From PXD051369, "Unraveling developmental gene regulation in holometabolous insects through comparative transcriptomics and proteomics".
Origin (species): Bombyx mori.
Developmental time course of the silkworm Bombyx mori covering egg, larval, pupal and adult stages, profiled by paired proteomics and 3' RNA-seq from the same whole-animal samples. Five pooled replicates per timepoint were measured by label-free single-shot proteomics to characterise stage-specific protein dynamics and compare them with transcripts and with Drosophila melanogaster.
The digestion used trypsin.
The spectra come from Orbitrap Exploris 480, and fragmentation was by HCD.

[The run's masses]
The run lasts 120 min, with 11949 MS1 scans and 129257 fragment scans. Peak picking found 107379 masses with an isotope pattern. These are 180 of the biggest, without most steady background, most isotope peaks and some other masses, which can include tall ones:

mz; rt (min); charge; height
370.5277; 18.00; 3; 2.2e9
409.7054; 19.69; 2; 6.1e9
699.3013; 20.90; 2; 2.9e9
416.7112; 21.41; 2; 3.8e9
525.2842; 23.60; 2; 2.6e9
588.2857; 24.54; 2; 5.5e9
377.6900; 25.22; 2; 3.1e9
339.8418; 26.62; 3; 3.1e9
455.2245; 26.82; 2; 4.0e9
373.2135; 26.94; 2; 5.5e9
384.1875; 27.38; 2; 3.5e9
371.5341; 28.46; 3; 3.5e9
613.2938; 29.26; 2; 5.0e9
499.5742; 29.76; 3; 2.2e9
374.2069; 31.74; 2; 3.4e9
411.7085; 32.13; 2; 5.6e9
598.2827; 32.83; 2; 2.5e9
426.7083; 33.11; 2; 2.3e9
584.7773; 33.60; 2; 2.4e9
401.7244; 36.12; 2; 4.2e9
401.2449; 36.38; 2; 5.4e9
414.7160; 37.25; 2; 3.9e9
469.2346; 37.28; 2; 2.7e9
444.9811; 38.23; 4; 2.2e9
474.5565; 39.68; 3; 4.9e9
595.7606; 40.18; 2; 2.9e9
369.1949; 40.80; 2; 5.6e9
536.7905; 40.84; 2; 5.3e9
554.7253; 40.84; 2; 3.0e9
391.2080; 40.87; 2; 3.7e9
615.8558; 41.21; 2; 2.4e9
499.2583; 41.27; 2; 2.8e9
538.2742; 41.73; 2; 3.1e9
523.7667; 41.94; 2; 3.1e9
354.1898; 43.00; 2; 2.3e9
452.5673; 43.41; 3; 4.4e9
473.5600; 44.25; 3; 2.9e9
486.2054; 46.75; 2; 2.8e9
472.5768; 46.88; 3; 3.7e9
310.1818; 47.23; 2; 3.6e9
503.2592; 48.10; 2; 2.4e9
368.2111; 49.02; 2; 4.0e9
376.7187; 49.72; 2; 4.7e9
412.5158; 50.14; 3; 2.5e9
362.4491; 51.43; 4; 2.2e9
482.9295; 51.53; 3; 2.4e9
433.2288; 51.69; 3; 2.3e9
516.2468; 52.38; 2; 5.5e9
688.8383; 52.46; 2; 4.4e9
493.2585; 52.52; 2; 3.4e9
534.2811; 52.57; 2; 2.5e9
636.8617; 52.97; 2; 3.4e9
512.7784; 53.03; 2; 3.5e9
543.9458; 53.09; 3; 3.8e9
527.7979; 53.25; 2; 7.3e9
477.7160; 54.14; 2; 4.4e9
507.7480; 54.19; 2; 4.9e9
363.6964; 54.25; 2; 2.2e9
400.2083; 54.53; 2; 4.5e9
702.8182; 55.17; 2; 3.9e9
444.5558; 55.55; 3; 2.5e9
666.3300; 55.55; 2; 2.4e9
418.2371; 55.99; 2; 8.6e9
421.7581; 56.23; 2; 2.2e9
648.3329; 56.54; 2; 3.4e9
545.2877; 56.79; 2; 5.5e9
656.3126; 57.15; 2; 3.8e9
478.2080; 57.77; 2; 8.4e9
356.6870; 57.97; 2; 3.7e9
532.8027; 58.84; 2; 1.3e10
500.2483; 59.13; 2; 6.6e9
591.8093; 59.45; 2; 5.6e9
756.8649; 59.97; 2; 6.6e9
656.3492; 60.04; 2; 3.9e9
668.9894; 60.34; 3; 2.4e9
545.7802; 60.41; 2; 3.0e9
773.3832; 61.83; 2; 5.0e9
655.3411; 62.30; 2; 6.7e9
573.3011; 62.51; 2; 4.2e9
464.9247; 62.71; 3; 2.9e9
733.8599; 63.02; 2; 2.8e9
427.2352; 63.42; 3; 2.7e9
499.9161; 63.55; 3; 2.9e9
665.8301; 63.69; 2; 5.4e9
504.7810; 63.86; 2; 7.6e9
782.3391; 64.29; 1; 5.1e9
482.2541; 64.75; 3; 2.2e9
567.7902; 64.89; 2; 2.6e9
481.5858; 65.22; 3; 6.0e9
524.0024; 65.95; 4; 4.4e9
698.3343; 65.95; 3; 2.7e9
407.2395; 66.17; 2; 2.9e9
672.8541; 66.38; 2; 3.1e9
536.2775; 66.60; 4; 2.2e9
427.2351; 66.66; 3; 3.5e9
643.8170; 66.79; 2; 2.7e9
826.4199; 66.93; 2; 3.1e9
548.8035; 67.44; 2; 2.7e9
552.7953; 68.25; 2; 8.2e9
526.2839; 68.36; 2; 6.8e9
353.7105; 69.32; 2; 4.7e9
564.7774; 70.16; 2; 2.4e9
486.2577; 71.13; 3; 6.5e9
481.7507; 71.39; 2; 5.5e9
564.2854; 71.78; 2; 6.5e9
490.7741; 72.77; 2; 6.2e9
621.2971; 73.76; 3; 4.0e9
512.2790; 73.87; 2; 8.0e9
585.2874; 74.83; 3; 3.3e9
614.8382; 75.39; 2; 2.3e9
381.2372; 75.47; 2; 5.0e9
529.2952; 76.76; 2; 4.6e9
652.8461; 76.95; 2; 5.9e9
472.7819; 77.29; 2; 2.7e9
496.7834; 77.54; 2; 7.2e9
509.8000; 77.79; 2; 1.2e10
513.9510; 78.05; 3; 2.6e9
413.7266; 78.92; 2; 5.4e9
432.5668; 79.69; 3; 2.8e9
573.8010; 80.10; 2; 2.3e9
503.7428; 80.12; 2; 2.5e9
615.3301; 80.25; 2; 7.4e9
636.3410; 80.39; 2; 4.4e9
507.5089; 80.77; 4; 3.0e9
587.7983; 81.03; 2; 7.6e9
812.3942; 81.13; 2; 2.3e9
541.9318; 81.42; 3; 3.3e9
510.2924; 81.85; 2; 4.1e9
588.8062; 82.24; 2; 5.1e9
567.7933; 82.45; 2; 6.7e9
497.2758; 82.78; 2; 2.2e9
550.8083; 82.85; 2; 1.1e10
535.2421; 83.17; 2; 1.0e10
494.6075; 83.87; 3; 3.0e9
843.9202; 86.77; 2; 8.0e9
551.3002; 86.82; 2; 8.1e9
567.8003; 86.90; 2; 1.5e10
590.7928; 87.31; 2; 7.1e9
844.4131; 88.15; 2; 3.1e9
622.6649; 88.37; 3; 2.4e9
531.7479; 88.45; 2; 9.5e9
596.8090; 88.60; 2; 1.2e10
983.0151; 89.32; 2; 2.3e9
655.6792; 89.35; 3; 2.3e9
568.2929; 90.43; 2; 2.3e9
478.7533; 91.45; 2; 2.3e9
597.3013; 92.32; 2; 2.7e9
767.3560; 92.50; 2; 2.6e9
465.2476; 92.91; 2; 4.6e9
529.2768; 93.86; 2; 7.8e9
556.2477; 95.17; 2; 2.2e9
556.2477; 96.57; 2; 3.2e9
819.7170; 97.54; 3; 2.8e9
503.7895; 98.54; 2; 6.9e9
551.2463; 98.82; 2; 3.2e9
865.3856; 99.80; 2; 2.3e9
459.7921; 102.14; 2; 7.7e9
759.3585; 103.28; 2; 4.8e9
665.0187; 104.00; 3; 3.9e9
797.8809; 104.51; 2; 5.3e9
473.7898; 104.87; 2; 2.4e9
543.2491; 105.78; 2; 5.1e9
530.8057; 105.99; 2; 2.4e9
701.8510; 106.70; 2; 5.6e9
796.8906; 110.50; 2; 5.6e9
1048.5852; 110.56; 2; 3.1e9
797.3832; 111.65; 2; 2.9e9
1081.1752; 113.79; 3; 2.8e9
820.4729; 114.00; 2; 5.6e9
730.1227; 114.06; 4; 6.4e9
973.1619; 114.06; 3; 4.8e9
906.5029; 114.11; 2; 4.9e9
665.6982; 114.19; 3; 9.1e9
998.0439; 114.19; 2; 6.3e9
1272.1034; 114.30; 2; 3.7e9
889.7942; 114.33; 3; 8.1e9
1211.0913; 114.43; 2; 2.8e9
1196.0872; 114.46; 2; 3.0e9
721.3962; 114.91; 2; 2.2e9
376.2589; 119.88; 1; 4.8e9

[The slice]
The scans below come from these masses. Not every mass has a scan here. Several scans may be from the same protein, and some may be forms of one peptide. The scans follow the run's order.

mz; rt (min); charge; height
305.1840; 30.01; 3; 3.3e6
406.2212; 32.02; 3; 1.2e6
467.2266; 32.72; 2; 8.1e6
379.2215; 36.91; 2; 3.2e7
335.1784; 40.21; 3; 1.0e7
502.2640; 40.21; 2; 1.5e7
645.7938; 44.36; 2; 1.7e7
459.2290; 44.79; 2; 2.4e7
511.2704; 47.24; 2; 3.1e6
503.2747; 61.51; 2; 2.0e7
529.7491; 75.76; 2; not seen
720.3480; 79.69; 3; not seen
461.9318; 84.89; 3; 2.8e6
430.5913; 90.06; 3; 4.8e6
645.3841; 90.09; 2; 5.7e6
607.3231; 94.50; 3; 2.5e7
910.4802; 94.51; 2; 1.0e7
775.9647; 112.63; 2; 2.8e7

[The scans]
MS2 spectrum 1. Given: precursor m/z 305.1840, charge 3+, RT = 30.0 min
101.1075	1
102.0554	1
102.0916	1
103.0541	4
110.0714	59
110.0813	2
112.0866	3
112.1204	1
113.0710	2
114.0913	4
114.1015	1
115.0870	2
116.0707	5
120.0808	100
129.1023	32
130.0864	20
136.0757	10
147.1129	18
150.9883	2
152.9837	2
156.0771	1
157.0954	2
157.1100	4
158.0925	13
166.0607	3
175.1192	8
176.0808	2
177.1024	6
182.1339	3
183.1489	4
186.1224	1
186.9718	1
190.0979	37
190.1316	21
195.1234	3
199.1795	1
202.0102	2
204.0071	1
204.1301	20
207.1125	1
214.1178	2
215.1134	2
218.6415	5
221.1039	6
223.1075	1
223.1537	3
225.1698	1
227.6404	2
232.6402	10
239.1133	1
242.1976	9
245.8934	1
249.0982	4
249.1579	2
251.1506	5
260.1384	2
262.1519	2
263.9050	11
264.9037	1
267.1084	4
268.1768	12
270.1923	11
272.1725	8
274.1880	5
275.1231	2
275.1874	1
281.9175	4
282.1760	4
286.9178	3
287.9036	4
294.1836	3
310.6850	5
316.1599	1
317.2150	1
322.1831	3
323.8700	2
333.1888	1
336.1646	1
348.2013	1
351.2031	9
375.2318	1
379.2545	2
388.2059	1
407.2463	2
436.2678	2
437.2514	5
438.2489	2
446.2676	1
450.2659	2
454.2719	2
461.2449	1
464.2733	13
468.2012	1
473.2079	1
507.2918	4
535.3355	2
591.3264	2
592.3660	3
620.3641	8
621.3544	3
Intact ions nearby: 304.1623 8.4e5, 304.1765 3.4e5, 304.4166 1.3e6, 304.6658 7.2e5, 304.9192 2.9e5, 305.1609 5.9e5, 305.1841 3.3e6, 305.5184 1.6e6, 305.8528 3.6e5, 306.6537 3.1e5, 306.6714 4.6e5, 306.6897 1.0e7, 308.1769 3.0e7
What it could be:
1. RLHGVGFK: almost certain
Identified fragments:
120.0808 immonium F
110.0714 immonium H
129.1023 y1-H2O
204.1301 b3++
130.0864 y1-NH3
147.1129 y1
464.2733 b4
270.1923 b2
232.6402 b4++
242.1976 a2
351.2031 y3
620.3641 b6
310.6850 b6++
251.1506 internal LH
507.2918 y5
282.1760 b5++
592.3660 a6
112.0866 immonium R-NH3
294.1836 y2
195.1234 b3-H2O++
223.1537 internal LH-CO
407.2463 b3
214.1178 internal GVG
157.0954 internal GV
450.2659 y4
379.2545 a3
446.2676 b4-H2O
101.1075 immonium K

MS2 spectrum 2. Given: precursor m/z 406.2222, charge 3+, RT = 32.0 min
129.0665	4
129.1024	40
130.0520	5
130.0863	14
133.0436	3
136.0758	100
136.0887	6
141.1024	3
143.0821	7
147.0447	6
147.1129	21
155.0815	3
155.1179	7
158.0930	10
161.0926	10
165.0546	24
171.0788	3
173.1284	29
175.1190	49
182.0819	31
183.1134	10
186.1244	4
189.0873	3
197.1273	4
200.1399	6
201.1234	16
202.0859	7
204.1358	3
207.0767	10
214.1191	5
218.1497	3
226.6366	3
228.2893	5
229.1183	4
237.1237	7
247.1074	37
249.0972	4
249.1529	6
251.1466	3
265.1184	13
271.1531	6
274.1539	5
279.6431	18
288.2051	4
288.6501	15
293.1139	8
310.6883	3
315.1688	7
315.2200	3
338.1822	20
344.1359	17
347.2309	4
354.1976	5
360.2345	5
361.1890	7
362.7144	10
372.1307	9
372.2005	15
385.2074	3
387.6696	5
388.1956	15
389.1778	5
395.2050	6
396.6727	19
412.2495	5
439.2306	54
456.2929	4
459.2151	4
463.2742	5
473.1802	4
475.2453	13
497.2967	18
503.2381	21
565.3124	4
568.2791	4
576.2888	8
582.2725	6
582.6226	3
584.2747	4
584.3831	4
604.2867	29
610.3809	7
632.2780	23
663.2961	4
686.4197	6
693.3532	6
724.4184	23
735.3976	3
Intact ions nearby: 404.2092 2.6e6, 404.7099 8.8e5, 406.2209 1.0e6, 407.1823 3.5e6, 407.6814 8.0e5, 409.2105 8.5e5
What it could be:
1. EYTVNLHK(+57.02)R: less likely
Identified fragments:
136.0758 immonium Y
175.1190 y1
724.4184 y5
497.2967 y3
265.1184 a2
362.7144 y5++
158.0930 y1-NH3
293.1139 b2
610.3809 y4
315.1688 internal TVN
249.1529 y3++
360.2345 y2
412.2495 y6++
354.1976 y5-NH3++

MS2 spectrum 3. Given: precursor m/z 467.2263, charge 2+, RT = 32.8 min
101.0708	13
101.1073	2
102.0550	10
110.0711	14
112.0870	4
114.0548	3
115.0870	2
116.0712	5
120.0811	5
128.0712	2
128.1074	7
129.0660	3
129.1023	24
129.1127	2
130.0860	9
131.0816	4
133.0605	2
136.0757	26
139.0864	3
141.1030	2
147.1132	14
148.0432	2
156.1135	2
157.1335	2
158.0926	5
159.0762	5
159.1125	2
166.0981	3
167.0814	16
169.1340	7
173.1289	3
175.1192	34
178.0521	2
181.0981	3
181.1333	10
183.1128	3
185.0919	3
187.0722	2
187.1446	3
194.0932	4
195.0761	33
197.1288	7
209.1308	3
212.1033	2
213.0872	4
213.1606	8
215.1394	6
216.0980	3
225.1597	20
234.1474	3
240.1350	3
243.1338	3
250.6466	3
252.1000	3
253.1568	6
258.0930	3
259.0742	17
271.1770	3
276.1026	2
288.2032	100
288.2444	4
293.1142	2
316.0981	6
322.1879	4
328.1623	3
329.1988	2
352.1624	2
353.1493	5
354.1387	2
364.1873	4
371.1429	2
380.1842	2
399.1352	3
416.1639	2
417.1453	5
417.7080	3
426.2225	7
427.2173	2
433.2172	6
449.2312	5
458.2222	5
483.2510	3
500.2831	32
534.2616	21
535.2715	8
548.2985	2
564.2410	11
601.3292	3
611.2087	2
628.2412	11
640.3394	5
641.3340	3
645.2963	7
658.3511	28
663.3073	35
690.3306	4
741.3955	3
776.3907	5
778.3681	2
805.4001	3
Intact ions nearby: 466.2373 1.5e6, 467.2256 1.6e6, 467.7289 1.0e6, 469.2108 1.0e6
What it could be:
1. QM(+15.99)GTPDIR: almost certain
Identified fragments:
288.2032 y2
175.1192 y1
500.2831 y4
658.3511 y6
259.0742 b2-NH3
101.0708 a1
628.2412 b6-H2O
316.0981 b3-NH3
458.2222 parent-H2O++
417.1453 b4-NH3
158.0926 y1-NH3
640.3394 y6-H2O
112.0870 immonium R-NH3
271.1770 y2-NH3
250.6466 y4++
601.3292 y5
641.3340 y6-NH3
483.2510 y4-NH3
805.4001 y7
258.0930 b2-H2O
129.1127 immonium R
212.1033 b2-CH4SO
427.2173 internal TPDI
276.1026 b2
416.1639 b4-H2O

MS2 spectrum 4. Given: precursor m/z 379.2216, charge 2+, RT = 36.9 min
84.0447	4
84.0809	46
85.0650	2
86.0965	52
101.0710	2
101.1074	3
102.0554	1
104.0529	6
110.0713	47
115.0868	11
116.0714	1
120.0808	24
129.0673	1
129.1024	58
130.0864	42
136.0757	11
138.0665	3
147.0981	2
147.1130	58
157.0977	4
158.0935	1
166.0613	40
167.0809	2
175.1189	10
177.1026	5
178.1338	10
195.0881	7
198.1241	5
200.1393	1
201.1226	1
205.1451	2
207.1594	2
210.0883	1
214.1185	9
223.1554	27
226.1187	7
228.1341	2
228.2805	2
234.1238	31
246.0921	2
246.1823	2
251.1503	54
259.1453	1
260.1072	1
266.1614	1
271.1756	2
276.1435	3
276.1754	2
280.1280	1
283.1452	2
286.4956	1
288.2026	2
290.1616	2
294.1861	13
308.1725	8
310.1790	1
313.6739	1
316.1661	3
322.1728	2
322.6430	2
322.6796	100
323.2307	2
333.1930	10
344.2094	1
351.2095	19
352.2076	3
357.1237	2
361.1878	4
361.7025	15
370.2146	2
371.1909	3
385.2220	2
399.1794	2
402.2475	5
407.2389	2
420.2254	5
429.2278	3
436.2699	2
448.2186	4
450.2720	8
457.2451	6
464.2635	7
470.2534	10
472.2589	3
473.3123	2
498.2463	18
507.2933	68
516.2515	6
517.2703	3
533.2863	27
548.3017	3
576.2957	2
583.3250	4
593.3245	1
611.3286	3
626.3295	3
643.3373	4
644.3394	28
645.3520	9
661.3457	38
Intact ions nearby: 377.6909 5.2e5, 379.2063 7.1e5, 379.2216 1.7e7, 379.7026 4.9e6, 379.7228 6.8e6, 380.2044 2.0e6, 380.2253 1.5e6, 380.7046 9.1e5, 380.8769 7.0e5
Against scan 1, the neutral mass is about 156.10 Da lighter. Recurring here: scan 1's y1, y2, y4 and y5. Shifted by that mass: that scan's b3 to 251.1503 (b2 here), b4 to 308.1725 (b3 here), b6 to 464.2635 (b5 here).
What it could be:
1. LHGVGFK: almost certain
Identified fragments:
322.6796 y6++
507.2933 y5
129.1024 y1-H2O
147.1130 y1
251.1503 b2
86.0965 immonium L/I
110.0713 immonium H
84.0809 immonium K-NH3
130.0864 y1-NH3
223.1554 a2
120.0808 immonium F
294.1861 y2
333.1930 y3-H2O
214.1185 internal GVG
308.1725 b3
450.2720 y4
464.2635 b5
195.0881 internal HG
157.0977 internal GV
361.1878 internal GVGF
611.3286 b6
101.1074 immonium K
436.2699 a5
407.2389 b4
370.2146 parent-H2O++
290.1616 b3-H2O
593.3245 b6-H2O

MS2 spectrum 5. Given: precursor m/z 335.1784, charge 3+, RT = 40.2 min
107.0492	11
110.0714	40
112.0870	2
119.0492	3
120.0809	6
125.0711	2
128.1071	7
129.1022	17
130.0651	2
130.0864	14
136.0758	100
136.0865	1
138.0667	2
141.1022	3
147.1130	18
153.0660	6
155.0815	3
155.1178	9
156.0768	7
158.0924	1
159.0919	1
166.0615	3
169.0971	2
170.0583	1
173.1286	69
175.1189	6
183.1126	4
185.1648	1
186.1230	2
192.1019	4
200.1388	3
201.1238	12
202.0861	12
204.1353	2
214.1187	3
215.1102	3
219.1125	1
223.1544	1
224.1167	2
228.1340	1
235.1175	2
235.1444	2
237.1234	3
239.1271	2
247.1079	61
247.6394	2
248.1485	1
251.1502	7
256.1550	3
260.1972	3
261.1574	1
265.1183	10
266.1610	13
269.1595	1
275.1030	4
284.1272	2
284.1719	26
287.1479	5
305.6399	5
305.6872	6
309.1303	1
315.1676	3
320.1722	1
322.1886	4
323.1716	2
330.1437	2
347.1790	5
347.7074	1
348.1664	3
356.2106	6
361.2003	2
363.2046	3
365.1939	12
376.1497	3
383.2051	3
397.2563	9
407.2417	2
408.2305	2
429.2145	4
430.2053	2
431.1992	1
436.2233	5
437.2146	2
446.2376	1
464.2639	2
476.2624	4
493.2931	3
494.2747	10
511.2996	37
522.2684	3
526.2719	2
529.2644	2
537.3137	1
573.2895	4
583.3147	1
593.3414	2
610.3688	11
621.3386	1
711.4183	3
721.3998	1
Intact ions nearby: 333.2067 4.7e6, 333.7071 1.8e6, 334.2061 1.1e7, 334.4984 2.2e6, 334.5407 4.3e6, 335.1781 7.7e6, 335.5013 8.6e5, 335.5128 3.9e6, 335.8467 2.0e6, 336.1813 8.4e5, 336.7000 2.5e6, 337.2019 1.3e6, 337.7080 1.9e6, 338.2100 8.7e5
What it could be:
1. EYTVNLHK: almost certain
Identified fragments:
136.0758 immonium Y
173.1286 internal TV-CO
110.0714 immonium H
511.2996 y4
284.1719 y2
147.1130 y1
129.1022 y1-H2O
130.0864 y1-NH3
266.1610 y2-H2O
201.1238 internal TV
365.1939 internal NLH
610.3688 y5
265.1183 a2
494.2747 y4-NH3
397.2563 y3
251.1502 internal LH
305.6872 y5++
356.2106 y6++
275.1030 b2-H2O
429.2145 b7++
183.1126 internal TV-H2O
376.1497 b3-H2O
315.1676 internal TVN
214.1187 internal VN
711.4183 y6
256.1550 y4++
200.1388 internal NL-CO
464.2639 internal VNLH
186.1230 internal VN-CO
247.6394 y4-NH3++
593.3414 y5-NH3
223.1544 internal LH-CO
228.1340 internal NL

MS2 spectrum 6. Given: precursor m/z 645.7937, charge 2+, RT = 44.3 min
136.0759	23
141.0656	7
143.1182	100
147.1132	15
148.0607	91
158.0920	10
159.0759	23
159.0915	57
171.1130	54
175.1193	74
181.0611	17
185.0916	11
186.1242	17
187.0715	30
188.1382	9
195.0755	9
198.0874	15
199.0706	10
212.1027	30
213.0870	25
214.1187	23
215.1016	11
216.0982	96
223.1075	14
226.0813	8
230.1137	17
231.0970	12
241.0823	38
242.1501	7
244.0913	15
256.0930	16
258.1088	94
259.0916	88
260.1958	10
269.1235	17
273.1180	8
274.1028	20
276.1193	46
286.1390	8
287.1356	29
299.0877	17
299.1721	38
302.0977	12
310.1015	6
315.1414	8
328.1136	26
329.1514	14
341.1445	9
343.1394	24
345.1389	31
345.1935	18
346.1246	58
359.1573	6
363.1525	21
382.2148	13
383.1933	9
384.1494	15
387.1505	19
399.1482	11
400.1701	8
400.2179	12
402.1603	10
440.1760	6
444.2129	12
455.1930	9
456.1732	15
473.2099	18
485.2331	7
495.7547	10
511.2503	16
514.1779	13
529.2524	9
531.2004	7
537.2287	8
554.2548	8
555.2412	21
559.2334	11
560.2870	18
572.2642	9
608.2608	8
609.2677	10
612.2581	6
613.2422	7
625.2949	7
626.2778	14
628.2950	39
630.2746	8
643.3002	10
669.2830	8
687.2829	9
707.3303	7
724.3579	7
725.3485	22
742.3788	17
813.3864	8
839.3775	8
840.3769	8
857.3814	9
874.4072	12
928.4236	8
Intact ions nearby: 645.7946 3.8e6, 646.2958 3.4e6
What it could be:
1. GLQTENVDASQE: almost certain
Identified fragments:
143.1182 a2
258.1088 y2-H2O
148.0607 y1
259.0916 y2-NH3
346.1246 y3-NH3
171.1130 b2
276.1193 y2
299.1721 b3
345.1389 y3-H2O
287.1356 internal ASQ
725.3485 b7-NH3
363.1525 y3
274.1028 internal DAS
269.1235 internal ASQ-H2O
742.3788 b7
256.0930 internal DAS-H2O
511.2503 b5-H2O
626.2778 b6-NH3
382.2148 b4-H2O
444.2129 internal TENV
400.2179 b4
643.3002 b6
402.1603 internal DASQ
383.1933 b4-NH3
529.2524 b5
341.1445 internal QTE-H2O
840.3769 b8-NH3
928.4236 b9
839.3775 b8-H2O
630.2746 y6-H2O
286.1390 internal VDA
724.3579 b7-H2O
531.2004 y5-H2O
625.2949 b6-H2O
359.1573 internal QTE

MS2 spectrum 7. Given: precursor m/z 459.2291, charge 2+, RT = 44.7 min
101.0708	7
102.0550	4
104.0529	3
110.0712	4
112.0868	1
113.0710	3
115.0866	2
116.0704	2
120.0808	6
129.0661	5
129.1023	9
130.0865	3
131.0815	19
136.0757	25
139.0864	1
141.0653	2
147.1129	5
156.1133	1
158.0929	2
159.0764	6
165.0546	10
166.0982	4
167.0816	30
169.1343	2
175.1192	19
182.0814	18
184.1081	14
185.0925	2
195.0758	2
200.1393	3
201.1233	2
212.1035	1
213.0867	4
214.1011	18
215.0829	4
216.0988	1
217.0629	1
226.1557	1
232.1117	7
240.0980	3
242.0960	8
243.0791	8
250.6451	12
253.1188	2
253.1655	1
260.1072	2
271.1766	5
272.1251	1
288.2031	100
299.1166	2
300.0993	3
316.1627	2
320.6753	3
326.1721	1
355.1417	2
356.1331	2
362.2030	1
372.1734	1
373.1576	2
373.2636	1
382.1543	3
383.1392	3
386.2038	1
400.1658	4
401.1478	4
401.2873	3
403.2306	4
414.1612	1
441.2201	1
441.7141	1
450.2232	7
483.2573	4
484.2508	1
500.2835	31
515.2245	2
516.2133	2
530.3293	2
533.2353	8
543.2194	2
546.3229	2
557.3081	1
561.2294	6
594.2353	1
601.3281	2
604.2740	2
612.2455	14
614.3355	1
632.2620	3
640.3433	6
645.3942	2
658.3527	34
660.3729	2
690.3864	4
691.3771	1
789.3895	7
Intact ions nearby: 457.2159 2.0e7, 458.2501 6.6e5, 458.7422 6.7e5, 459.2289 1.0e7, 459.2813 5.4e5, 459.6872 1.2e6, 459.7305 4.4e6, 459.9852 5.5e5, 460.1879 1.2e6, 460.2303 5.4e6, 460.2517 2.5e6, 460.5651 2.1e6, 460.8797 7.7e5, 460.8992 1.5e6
Relative to scan 3, this peptide measures about 15.99 Da lighter. Shared peaks include scan 3's y1, y2, y4, y4++, y5 and y6. Shifted by that mass: that scan's b2 to 260.1072, y7 to 789.3895.
What it could be:
1. QMGTPDIR: almost certain
Identified fragments:
288.2031 y2
658.3527 y6
500.2835 y4
175.1192 y1
131.0815 internal GT-CO
612.2455 b6-H2O
250.6451 y4++
242.0960 b2-H2O
243.0791 b2-NH3
232.1117 a2
450.2232 parent-H2O++
101.0708 a1
789.3895 y7
159.0764 internal GT
640.3433 y6-H2O
271.1766 y2-NH3
483.2573 y4-NH3
403.2306 y3
213.0867 internal PD
400.1658 b4-H2O
401.1478 b4-NH3
320.6753 y6-H2O++
300.0993 b3-NH3
104.0529 immonium M
299.1166 b3-H2O
158.0929 y1-NH3
601.3281 y5
515.2245 b5
141.0653 internal GT-H2O
260.1072 b2
185.0925 internal PD-CO
112.0868 immonium R-NH3
386.2038 y3-NH3
326.1721 internal PDI

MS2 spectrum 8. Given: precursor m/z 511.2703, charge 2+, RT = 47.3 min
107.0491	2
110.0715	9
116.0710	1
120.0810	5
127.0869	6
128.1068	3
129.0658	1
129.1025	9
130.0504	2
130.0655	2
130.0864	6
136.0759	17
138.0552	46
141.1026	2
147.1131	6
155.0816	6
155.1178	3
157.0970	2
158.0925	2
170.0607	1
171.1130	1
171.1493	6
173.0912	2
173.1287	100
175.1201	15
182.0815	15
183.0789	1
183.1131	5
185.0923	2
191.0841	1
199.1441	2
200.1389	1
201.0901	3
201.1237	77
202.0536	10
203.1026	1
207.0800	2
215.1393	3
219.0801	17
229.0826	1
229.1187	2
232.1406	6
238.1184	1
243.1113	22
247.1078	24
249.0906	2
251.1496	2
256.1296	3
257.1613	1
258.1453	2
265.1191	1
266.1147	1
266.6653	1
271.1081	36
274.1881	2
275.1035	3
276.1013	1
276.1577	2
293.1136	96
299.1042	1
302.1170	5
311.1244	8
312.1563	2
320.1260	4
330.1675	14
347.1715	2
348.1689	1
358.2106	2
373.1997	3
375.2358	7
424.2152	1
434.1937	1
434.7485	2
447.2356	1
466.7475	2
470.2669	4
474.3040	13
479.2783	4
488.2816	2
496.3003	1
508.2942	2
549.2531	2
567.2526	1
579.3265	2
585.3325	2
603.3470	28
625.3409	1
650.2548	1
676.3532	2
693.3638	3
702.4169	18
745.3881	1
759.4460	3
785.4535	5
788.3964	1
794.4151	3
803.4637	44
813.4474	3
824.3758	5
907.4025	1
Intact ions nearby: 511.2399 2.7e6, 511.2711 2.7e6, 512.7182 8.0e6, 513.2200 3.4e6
What it could be:
1. AM(+15.99)TVEVTVR: almost certain
Identified fragments:
803.4637 y7
603.3470 y5
702.4169 y6
219.0801 b2
175.1201 y1
330.1675 internal TVE
474.3040 y4
375.2358 y3
155.0816 b2-CH4SO
302.1170 b3-H2O
785.4535 y7-H2O
320.1260 b3
256.1296 b3-CH4SO
466.7475 y8-H2O++
585.3325 y5-H2O
158.0925 y1-NH3
274.1881 y2
312.1563 internal TVE-H2O
358.2106 y3-NH3
257.1613 y2-NH3
191.0841 a2

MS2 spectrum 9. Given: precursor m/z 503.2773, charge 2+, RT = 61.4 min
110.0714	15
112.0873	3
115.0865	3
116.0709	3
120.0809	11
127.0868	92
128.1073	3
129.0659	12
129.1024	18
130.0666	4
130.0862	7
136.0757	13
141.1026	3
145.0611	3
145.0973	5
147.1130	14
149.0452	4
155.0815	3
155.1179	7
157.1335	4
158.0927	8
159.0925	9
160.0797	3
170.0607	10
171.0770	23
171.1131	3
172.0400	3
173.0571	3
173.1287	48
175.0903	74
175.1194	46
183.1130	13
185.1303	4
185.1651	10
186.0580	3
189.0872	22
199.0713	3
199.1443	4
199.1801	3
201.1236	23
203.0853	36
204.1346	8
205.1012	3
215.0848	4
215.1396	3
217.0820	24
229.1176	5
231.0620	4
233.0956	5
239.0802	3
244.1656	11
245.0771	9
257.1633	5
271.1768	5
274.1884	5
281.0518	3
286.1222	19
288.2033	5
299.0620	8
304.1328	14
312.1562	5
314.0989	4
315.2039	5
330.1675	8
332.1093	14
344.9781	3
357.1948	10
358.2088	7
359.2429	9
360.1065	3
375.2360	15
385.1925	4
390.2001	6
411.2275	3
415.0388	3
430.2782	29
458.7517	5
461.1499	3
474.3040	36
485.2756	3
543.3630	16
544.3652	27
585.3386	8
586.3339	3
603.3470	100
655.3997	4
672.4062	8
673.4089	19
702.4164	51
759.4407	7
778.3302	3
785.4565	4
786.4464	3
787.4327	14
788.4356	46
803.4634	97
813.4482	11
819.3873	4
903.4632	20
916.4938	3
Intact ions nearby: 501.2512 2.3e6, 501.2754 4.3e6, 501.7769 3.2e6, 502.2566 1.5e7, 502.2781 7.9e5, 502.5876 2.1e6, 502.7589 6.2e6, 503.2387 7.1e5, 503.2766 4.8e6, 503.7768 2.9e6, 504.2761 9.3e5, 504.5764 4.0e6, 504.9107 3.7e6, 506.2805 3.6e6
Against scan 8, the neutral mass is about 15.99 Da lighter. Recurring here: scan 8's y1, y2, y3, y4, y5, y6 and y7. Moved by the same mass: that scan's b3 to 304.1328.
What it could be:
1. AMTVEVTVR: highly likely
Identified fragments:
603.3470 y5
803.4634 y7
175.0903 a2
702.4164 y6
173.1287 internal TV-CO
175.1194 y1
474.3040 y4
203.0853 b2
201.1236 internal TV
286.1222 b3-H2O
375.2360 y3
304.1328 b3
183.1130 internal TV-H2O
158.0927 y1-NH3
585.3386 y5-H2O
330.1675 internal TVE
358.2088 y3-NH3
229.1176 internal VE
257.1633 y2-NH3
233.0956 internal MT
312.1562 internal TVE-H2O
458.7517 y8-H2O++
274.1884 y2
785.4565 y7-H2O
385.1925 b4-H2O
215.0848 internal MT-H2O
112.0873 immonium R-NH3
205.1012 internal MT-CO
916.4938 y8-H2O
Looks chimeric with: TDDELAALR/2 at m/z 502.26, with b2 217.0820, y2 288.2033, b3 332.1093, y3 359.2429, y4 430.2782, b4 461.1499, y5 543.3630, y6 672.4062, y7 787.4327

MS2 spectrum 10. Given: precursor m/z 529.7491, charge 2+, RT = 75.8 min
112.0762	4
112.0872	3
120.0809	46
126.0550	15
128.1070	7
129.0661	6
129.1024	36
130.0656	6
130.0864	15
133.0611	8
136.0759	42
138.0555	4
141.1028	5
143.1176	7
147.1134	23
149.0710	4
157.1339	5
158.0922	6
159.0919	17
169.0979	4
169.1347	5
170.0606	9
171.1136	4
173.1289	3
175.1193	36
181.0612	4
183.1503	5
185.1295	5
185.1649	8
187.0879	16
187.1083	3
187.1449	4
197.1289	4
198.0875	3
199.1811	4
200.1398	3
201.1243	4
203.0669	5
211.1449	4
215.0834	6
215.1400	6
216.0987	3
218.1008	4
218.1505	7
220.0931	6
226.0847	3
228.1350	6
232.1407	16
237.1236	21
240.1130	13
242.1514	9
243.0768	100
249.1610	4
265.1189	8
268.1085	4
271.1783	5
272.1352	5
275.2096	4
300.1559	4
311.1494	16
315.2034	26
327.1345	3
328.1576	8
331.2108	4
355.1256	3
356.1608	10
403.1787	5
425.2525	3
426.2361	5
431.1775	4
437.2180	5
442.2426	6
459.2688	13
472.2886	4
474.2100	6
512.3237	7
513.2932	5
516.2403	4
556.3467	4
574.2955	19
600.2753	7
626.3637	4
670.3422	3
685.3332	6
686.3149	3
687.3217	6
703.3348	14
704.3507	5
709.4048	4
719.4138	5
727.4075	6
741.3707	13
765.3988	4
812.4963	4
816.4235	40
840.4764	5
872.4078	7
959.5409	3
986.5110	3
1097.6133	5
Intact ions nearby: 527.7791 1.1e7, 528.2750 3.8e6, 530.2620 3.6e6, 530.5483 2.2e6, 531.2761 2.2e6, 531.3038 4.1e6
What it could be:
1. WMAQFYGR: almost certain
Identified fragments:
120.0809 immonium F
136.0759 immonium Y
175.1193 y1
159.0919 immonium W
232.1407 y2
741.3707 y6
872.4078 y7
158.0922 y1-NH3
112.0872 immonium R-NH3

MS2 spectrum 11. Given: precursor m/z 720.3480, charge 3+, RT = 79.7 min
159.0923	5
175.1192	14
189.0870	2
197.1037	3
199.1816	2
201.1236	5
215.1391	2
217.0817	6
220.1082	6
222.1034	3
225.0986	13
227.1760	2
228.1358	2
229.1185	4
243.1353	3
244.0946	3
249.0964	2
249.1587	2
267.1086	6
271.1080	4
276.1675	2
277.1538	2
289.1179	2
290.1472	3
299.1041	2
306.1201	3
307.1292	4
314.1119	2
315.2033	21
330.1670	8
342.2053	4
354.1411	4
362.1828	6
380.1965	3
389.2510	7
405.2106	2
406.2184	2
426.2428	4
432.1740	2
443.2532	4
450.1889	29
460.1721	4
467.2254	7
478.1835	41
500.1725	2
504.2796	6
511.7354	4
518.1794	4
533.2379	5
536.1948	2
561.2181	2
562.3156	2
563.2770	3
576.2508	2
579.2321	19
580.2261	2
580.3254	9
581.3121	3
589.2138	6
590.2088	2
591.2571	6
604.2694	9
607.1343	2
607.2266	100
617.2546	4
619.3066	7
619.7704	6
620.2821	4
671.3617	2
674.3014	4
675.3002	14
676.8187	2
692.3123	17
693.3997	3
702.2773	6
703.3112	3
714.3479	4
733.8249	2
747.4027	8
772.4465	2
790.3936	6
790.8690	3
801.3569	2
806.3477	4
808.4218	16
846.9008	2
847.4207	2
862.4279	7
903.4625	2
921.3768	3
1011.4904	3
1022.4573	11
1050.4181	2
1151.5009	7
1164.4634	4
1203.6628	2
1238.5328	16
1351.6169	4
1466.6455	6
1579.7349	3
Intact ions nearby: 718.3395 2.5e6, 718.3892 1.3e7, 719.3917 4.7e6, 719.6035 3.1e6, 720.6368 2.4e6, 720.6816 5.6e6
What it could be:
1. HSELLLDISEC(+57.02)DKDDITR: almost certain
Identified fragments:
808.4218 b7
1238.5328 y10
175.1192 y1
225.0986 b2
1022.4573 y8
330.1670 internal SEL
747.4027 y6
389.2510 y3
467.2254 b4
619.3066 y5
1151.5009 y9
862.4279 y7
504.2796 y4
1466.6455 y12
619.7704 y10++
511.7354 y8++
354.1411 b3
1351.6169 y11
714.3479 parent-H2O+++
443.2532 internal SELL
342.2053 internal LLD
1011.4904 y17++
197.1037 a2
693.3997 b6
1579.7349 y13
276.1675 y2
733.8249 y12++
576.2508 y9++

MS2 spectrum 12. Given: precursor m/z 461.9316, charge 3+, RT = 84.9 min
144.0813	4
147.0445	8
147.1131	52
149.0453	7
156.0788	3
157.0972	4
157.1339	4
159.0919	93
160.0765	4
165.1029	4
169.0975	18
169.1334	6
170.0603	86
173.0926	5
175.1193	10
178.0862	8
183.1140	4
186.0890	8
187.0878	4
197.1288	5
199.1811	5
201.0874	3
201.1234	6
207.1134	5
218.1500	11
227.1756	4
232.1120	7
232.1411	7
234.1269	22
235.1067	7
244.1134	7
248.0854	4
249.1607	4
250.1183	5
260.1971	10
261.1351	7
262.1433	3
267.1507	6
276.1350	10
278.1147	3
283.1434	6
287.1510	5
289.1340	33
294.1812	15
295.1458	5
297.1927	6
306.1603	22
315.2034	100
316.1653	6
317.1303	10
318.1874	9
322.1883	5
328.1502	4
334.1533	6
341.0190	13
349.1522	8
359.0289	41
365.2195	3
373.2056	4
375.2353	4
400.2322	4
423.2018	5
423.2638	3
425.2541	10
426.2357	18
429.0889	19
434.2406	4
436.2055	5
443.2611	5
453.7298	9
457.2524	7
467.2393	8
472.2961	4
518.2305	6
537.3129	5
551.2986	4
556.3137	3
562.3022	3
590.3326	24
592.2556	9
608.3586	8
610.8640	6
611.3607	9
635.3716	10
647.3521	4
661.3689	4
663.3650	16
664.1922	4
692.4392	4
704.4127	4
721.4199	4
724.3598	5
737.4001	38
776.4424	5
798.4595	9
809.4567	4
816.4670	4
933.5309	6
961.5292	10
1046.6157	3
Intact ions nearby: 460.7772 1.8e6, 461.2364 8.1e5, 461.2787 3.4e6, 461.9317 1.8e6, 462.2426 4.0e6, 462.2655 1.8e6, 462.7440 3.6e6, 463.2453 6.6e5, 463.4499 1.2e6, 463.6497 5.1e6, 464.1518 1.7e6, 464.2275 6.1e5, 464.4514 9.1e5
What it could be:
1. YFRPVLANYIK: highly likely
Identified fragments:
147.1131 y1
234.1269 b3++
663.3650 b5
260.1971 y2
635.3716 a5
961.5292 b8
611.3607 y10++ iso1
467.2393 b3
283.1434 a2
933.5309 a8
610.8640 y10++
537.3129 y4
776.4424 b6
721.4199 y6
423.2638 y3

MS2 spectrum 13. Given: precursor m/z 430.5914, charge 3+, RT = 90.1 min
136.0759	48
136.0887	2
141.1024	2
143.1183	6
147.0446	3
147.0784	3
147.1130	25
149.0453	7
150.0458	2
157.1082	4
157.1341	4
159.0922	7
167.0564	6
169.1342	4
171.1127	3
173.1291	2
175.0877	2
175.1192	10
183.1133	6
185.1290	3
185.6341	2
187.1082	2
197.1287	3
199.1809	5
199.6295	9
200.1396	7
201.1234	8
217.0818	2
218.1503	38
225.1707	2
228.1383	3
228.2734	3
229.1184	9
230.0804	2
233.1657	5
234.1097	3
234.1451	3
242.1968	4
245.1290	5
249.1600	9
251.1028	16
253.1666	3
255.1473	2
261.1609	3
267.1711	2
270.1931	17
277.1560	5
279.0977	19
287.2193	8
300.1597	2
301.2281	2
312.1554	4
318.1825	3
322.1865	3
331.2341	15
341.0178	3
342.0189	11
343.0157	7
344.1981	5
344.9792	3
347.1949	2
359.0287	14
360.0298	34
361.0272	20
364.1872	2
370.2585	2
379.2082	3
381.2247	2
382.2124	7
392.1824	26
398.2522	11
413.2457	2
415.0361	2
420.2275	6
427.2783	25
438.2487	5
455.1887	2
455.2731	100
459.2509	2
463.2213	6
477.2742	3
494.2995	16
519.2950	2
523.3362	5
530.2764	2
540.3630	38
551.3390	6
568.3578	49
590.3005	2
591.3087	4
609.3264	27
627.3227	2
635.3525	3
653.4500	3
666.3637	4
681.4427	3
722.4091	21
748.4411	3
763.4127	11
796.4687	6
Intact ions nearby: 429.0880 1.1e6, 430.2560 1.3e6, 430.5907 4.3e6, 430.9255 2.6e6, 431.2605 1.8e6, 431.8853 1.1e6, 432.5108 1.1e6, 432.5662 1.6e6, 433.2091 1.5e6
What it could be:
1. RLQGLLDYIAK: almost certain
Identified fragments:
455.2731 b4
568.3578 b5
136.0759 immonium Y
540.3630 a5
218.1503 y2
609.3264 y5
392.1824 internal LDY
147.1130 y1
427.2783 a4
722.4091 y6
279.0977 internal DY
270.1931 b2
494.2995 y4
251.1028 internal DY-CO
331.2341 y3
398.2522 b3
249.1600 internal YI-CO
229.1184 internal LD
199.6295 b3++
201.1234 y2-NH3
200.1396 y2-H2O
143.1183 internal GL-CO
796.4687 b7
463.2213 internal DYIA
438.2487 b4-NH3
277.1560 internal YI
591.3087 y5-H2O
242.1968 a2
157.1341 internal IA-CO
477.2742 y4-NH3
653.4500 a6
681.4427 b6
185.1290 internal IA
228.1383 b4++
253.1666 b2-NH3
171.1127 internal GL
370.2585 a3
381.2247 b3-NH3

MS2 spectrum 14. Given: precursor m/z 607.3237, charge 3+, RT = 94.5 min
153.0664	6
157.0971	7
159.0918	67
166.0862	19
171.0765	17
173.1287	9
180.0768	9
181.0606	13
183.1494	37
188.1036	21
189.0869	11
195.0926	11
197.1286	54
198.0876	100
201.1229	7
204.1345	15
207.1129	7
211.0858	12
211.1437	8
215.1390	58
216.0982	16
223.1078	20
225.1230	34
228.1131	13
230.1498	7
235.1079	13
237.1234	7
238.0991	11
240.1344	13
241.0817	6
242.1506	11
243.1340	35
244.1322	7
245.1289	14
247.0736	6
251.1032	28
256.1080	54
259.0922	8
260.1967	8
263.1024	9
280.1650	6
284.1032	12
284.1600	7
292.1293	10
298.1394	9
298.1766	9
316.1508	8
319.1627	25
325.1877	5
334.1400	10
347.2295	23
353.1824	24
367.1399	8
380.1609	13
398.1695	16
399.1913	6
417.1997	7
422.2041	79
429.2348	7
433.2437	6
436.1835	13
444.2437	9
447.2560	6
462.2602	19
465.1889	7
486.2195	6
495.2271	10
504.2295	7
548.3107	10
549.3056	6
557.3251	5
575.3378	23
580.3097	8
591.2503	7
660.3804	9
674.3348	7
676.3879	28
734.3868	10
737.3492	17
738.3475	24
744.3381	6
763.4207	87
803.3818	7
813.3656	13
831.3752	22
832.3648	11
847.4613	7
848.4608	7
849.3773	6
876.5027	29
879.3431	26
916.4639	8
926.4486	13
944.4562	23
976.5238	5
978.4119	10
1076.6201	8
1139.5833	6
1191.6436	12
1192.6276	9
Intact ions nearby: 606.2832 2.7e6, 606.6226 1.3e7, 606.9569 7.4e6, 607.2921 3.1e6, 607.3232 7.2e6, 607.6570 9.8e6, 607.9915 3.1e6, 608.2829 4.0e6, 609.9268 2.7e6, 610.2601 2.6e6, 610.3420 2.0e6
What it could be:
1. IEEEKDSLLSTLDSIK: almost certain
Identified fragments:
763.4207 y7
215.1390 a2
243.1340 b2
225.1230 b2-H2O
876.5027 y8
676.3879 y6
575.3378 y5
944.4562 b8
347.2295 y3
831.3752 b7
462.2602 y4
926.4486 b8-H2O
813.3656 b7-H2O
1191.6436 y11
298.1394 internal DSL-H2O
444.2437 y4-H2O
660.3804 y12++
916.4639 a8
260.1967 y2
1076.6201 y10
316.1508 internal DSL
429.2348 internal DSLL
803.3818 a7
417.1997 internal STLD
744.3381 b6
557.3251 y5-H2O

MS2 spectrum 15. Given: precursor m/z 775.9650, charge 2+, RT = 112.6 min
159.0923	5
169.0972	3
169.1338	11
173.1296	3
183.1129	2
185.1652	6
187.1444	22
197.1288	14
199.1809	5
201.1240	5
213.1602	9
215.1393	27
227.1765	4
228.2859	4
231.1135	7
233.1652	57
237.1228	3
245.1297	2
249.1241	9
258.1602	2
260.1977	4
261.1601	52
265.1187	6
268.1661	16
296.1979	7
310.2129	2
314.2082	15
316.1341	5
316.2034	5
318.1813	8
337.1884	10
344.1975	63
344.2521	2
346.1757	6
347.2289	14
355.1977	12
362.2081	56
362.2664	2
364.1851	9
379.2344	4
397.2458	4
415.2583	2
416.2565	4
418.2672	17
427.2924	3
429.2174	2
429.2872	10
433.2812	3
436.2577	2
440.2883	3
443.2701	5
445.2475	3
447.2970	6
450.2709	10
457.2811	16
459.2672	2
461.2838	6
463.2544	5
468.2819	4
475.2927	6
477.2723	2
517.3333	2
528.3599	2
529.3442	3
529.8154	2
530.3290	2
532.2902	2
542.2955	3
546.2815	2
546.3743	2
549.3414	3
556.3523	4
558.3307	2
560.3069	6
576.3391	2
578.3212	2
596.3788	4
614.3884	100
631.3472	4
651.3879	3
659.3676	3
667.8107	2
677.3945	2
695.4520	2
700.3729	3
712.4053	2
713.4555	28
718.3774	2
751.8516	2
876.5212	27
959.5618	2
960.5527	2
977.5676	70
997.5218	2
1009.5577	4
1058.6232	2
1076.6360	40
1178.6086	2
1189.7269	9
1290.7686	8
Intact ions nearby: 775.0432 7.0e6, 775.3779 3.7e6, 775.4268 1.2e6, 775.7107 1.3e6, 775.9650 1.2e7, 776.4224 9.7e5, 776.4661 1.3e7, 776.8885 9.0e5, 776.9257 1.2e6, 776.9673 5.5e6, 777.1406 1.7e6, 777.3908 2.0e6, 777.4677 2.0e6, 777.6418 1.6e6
What it could be:
1. LFTLVTYVPVASIK: almost certain
Identified fragments:
614.3884 y6
977.5676 y9
344.1975 b3-H2O
233.1652 a2
362.2081 b3
261.1601 b2
1076.6360 y10
713.4555 y7
215.1393 internal TL
876.5212 y8
187.1444 internal TL-CO
418.2672 y4
457.2811 b4-H2O
268.1661 internal PVA
314.2082 internal TLV
197.1288 internal VP
347.2289 y3
355.1977 internal PVAS
169.1338 internal VP-CO
249.1241 internal FT
364.1851 internal VTY
213.1602 internal LV
1189.7269 y11
1290.7686 y12
296.1979 internal VPV
231.1135 internal FT-H2O
265.1187 internal TY
346.1757 internal VTY-H2O
475.2927 b4
447.2970 a4
185.1652 internal LV-CO
463.2544 internal VTYV
201.1240 internal VT
468.2819 internal PVASI
556.3523 b5-H2O
596.3788 y6-H2O
260.1977 y2
237.1228 internal TY-CO
173.1296 internal VT-CO
415.2583 internal TLVT
477.2723 internal LVTY
959.5618 y9-H2O
695.4520 y7-H2O
1058.6232 y10-H2O
517.3333 y5
183.1129 internal VT-H2O
529.8154 y10-H2O++

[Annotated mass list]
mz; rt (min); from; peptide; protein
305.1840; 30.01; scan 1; RLHGVGFK; RpL31
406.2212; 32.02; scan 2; EYTVNLHK(+57.02)R (only a guess); RpL31, if the peptide is right
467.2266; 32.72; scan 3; QM(+15.99)GTPDIR; RpL31
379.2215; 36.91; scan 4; LHGVGFK; RpL31
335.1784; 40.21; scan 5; EYTVNLHK; RpL31
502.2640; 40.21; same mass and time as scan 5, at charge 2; EYTVNLHK; RpL31
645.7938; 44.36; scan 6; GLQTENVDASQE; RpL31
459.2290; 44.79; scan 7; QMGTPDIR; RpL31
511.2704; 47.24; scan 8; AM(+15.99)TVEVTVR; BAG family molecular chaperone regulator 2 (A0A8R2R834)
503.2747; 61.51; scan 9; AMTVEVTVR; BAG family molecular chaperone regulator 2 (A0A8R2R834)
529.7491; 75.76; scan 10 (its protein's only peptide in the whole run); WMAQFYGR; Transcriptional adapter (A0A8R2C562) (rests on one peptide)
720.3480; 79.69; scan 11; HSELLLDISEC(+57.02)DKDDITR; BAG family molecular chaperone regulator 2 (A0A8R2R834)
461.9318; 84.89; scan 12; YFRPVLANYIK; Translation initiation factor eIF2B subunit epsilon (A0A8R1WKI1)
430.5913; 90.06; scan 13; RLQGLLDYIAK; BAG family molecular chaperone regulator 2 (A0A8R2R834)
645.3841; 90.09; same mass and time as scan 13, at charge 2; RLQGLLDYIAK; BAG family molecular chaperone regulator 2 (A0A8R2R834)
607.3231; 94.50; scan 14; IEEEKDSLLSTLDSIK; BAG family molecular chaperone regulator 2 (A0A8R2R834)
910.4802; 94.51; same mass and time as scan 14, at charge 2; IEEEKDSLLSTLDSIK; BAG family molecular chaperone regulator 2 (A0A8R2R834)
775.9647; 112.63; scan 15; LFTLVTYVPVASIK; RpL31

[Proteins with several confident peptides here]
- Scans 1, 3, 4, 5, 6, 7 and 15: 6 peptides of Large ribosomal subunit protein eL31 (RpL31, Q5UAQ7). These scans cover residues 21-36, 53-60 and 99-124 of its 124 residues. Scan 2 may belong here too.
- Scans 8, 9, 11, 13 and 14: 4 peptides of BAG family molecular chaperone regulator 2 (A0A8R2R834). These scans cover residues 57-90, 99-107 and 182-192 of its 199 residues.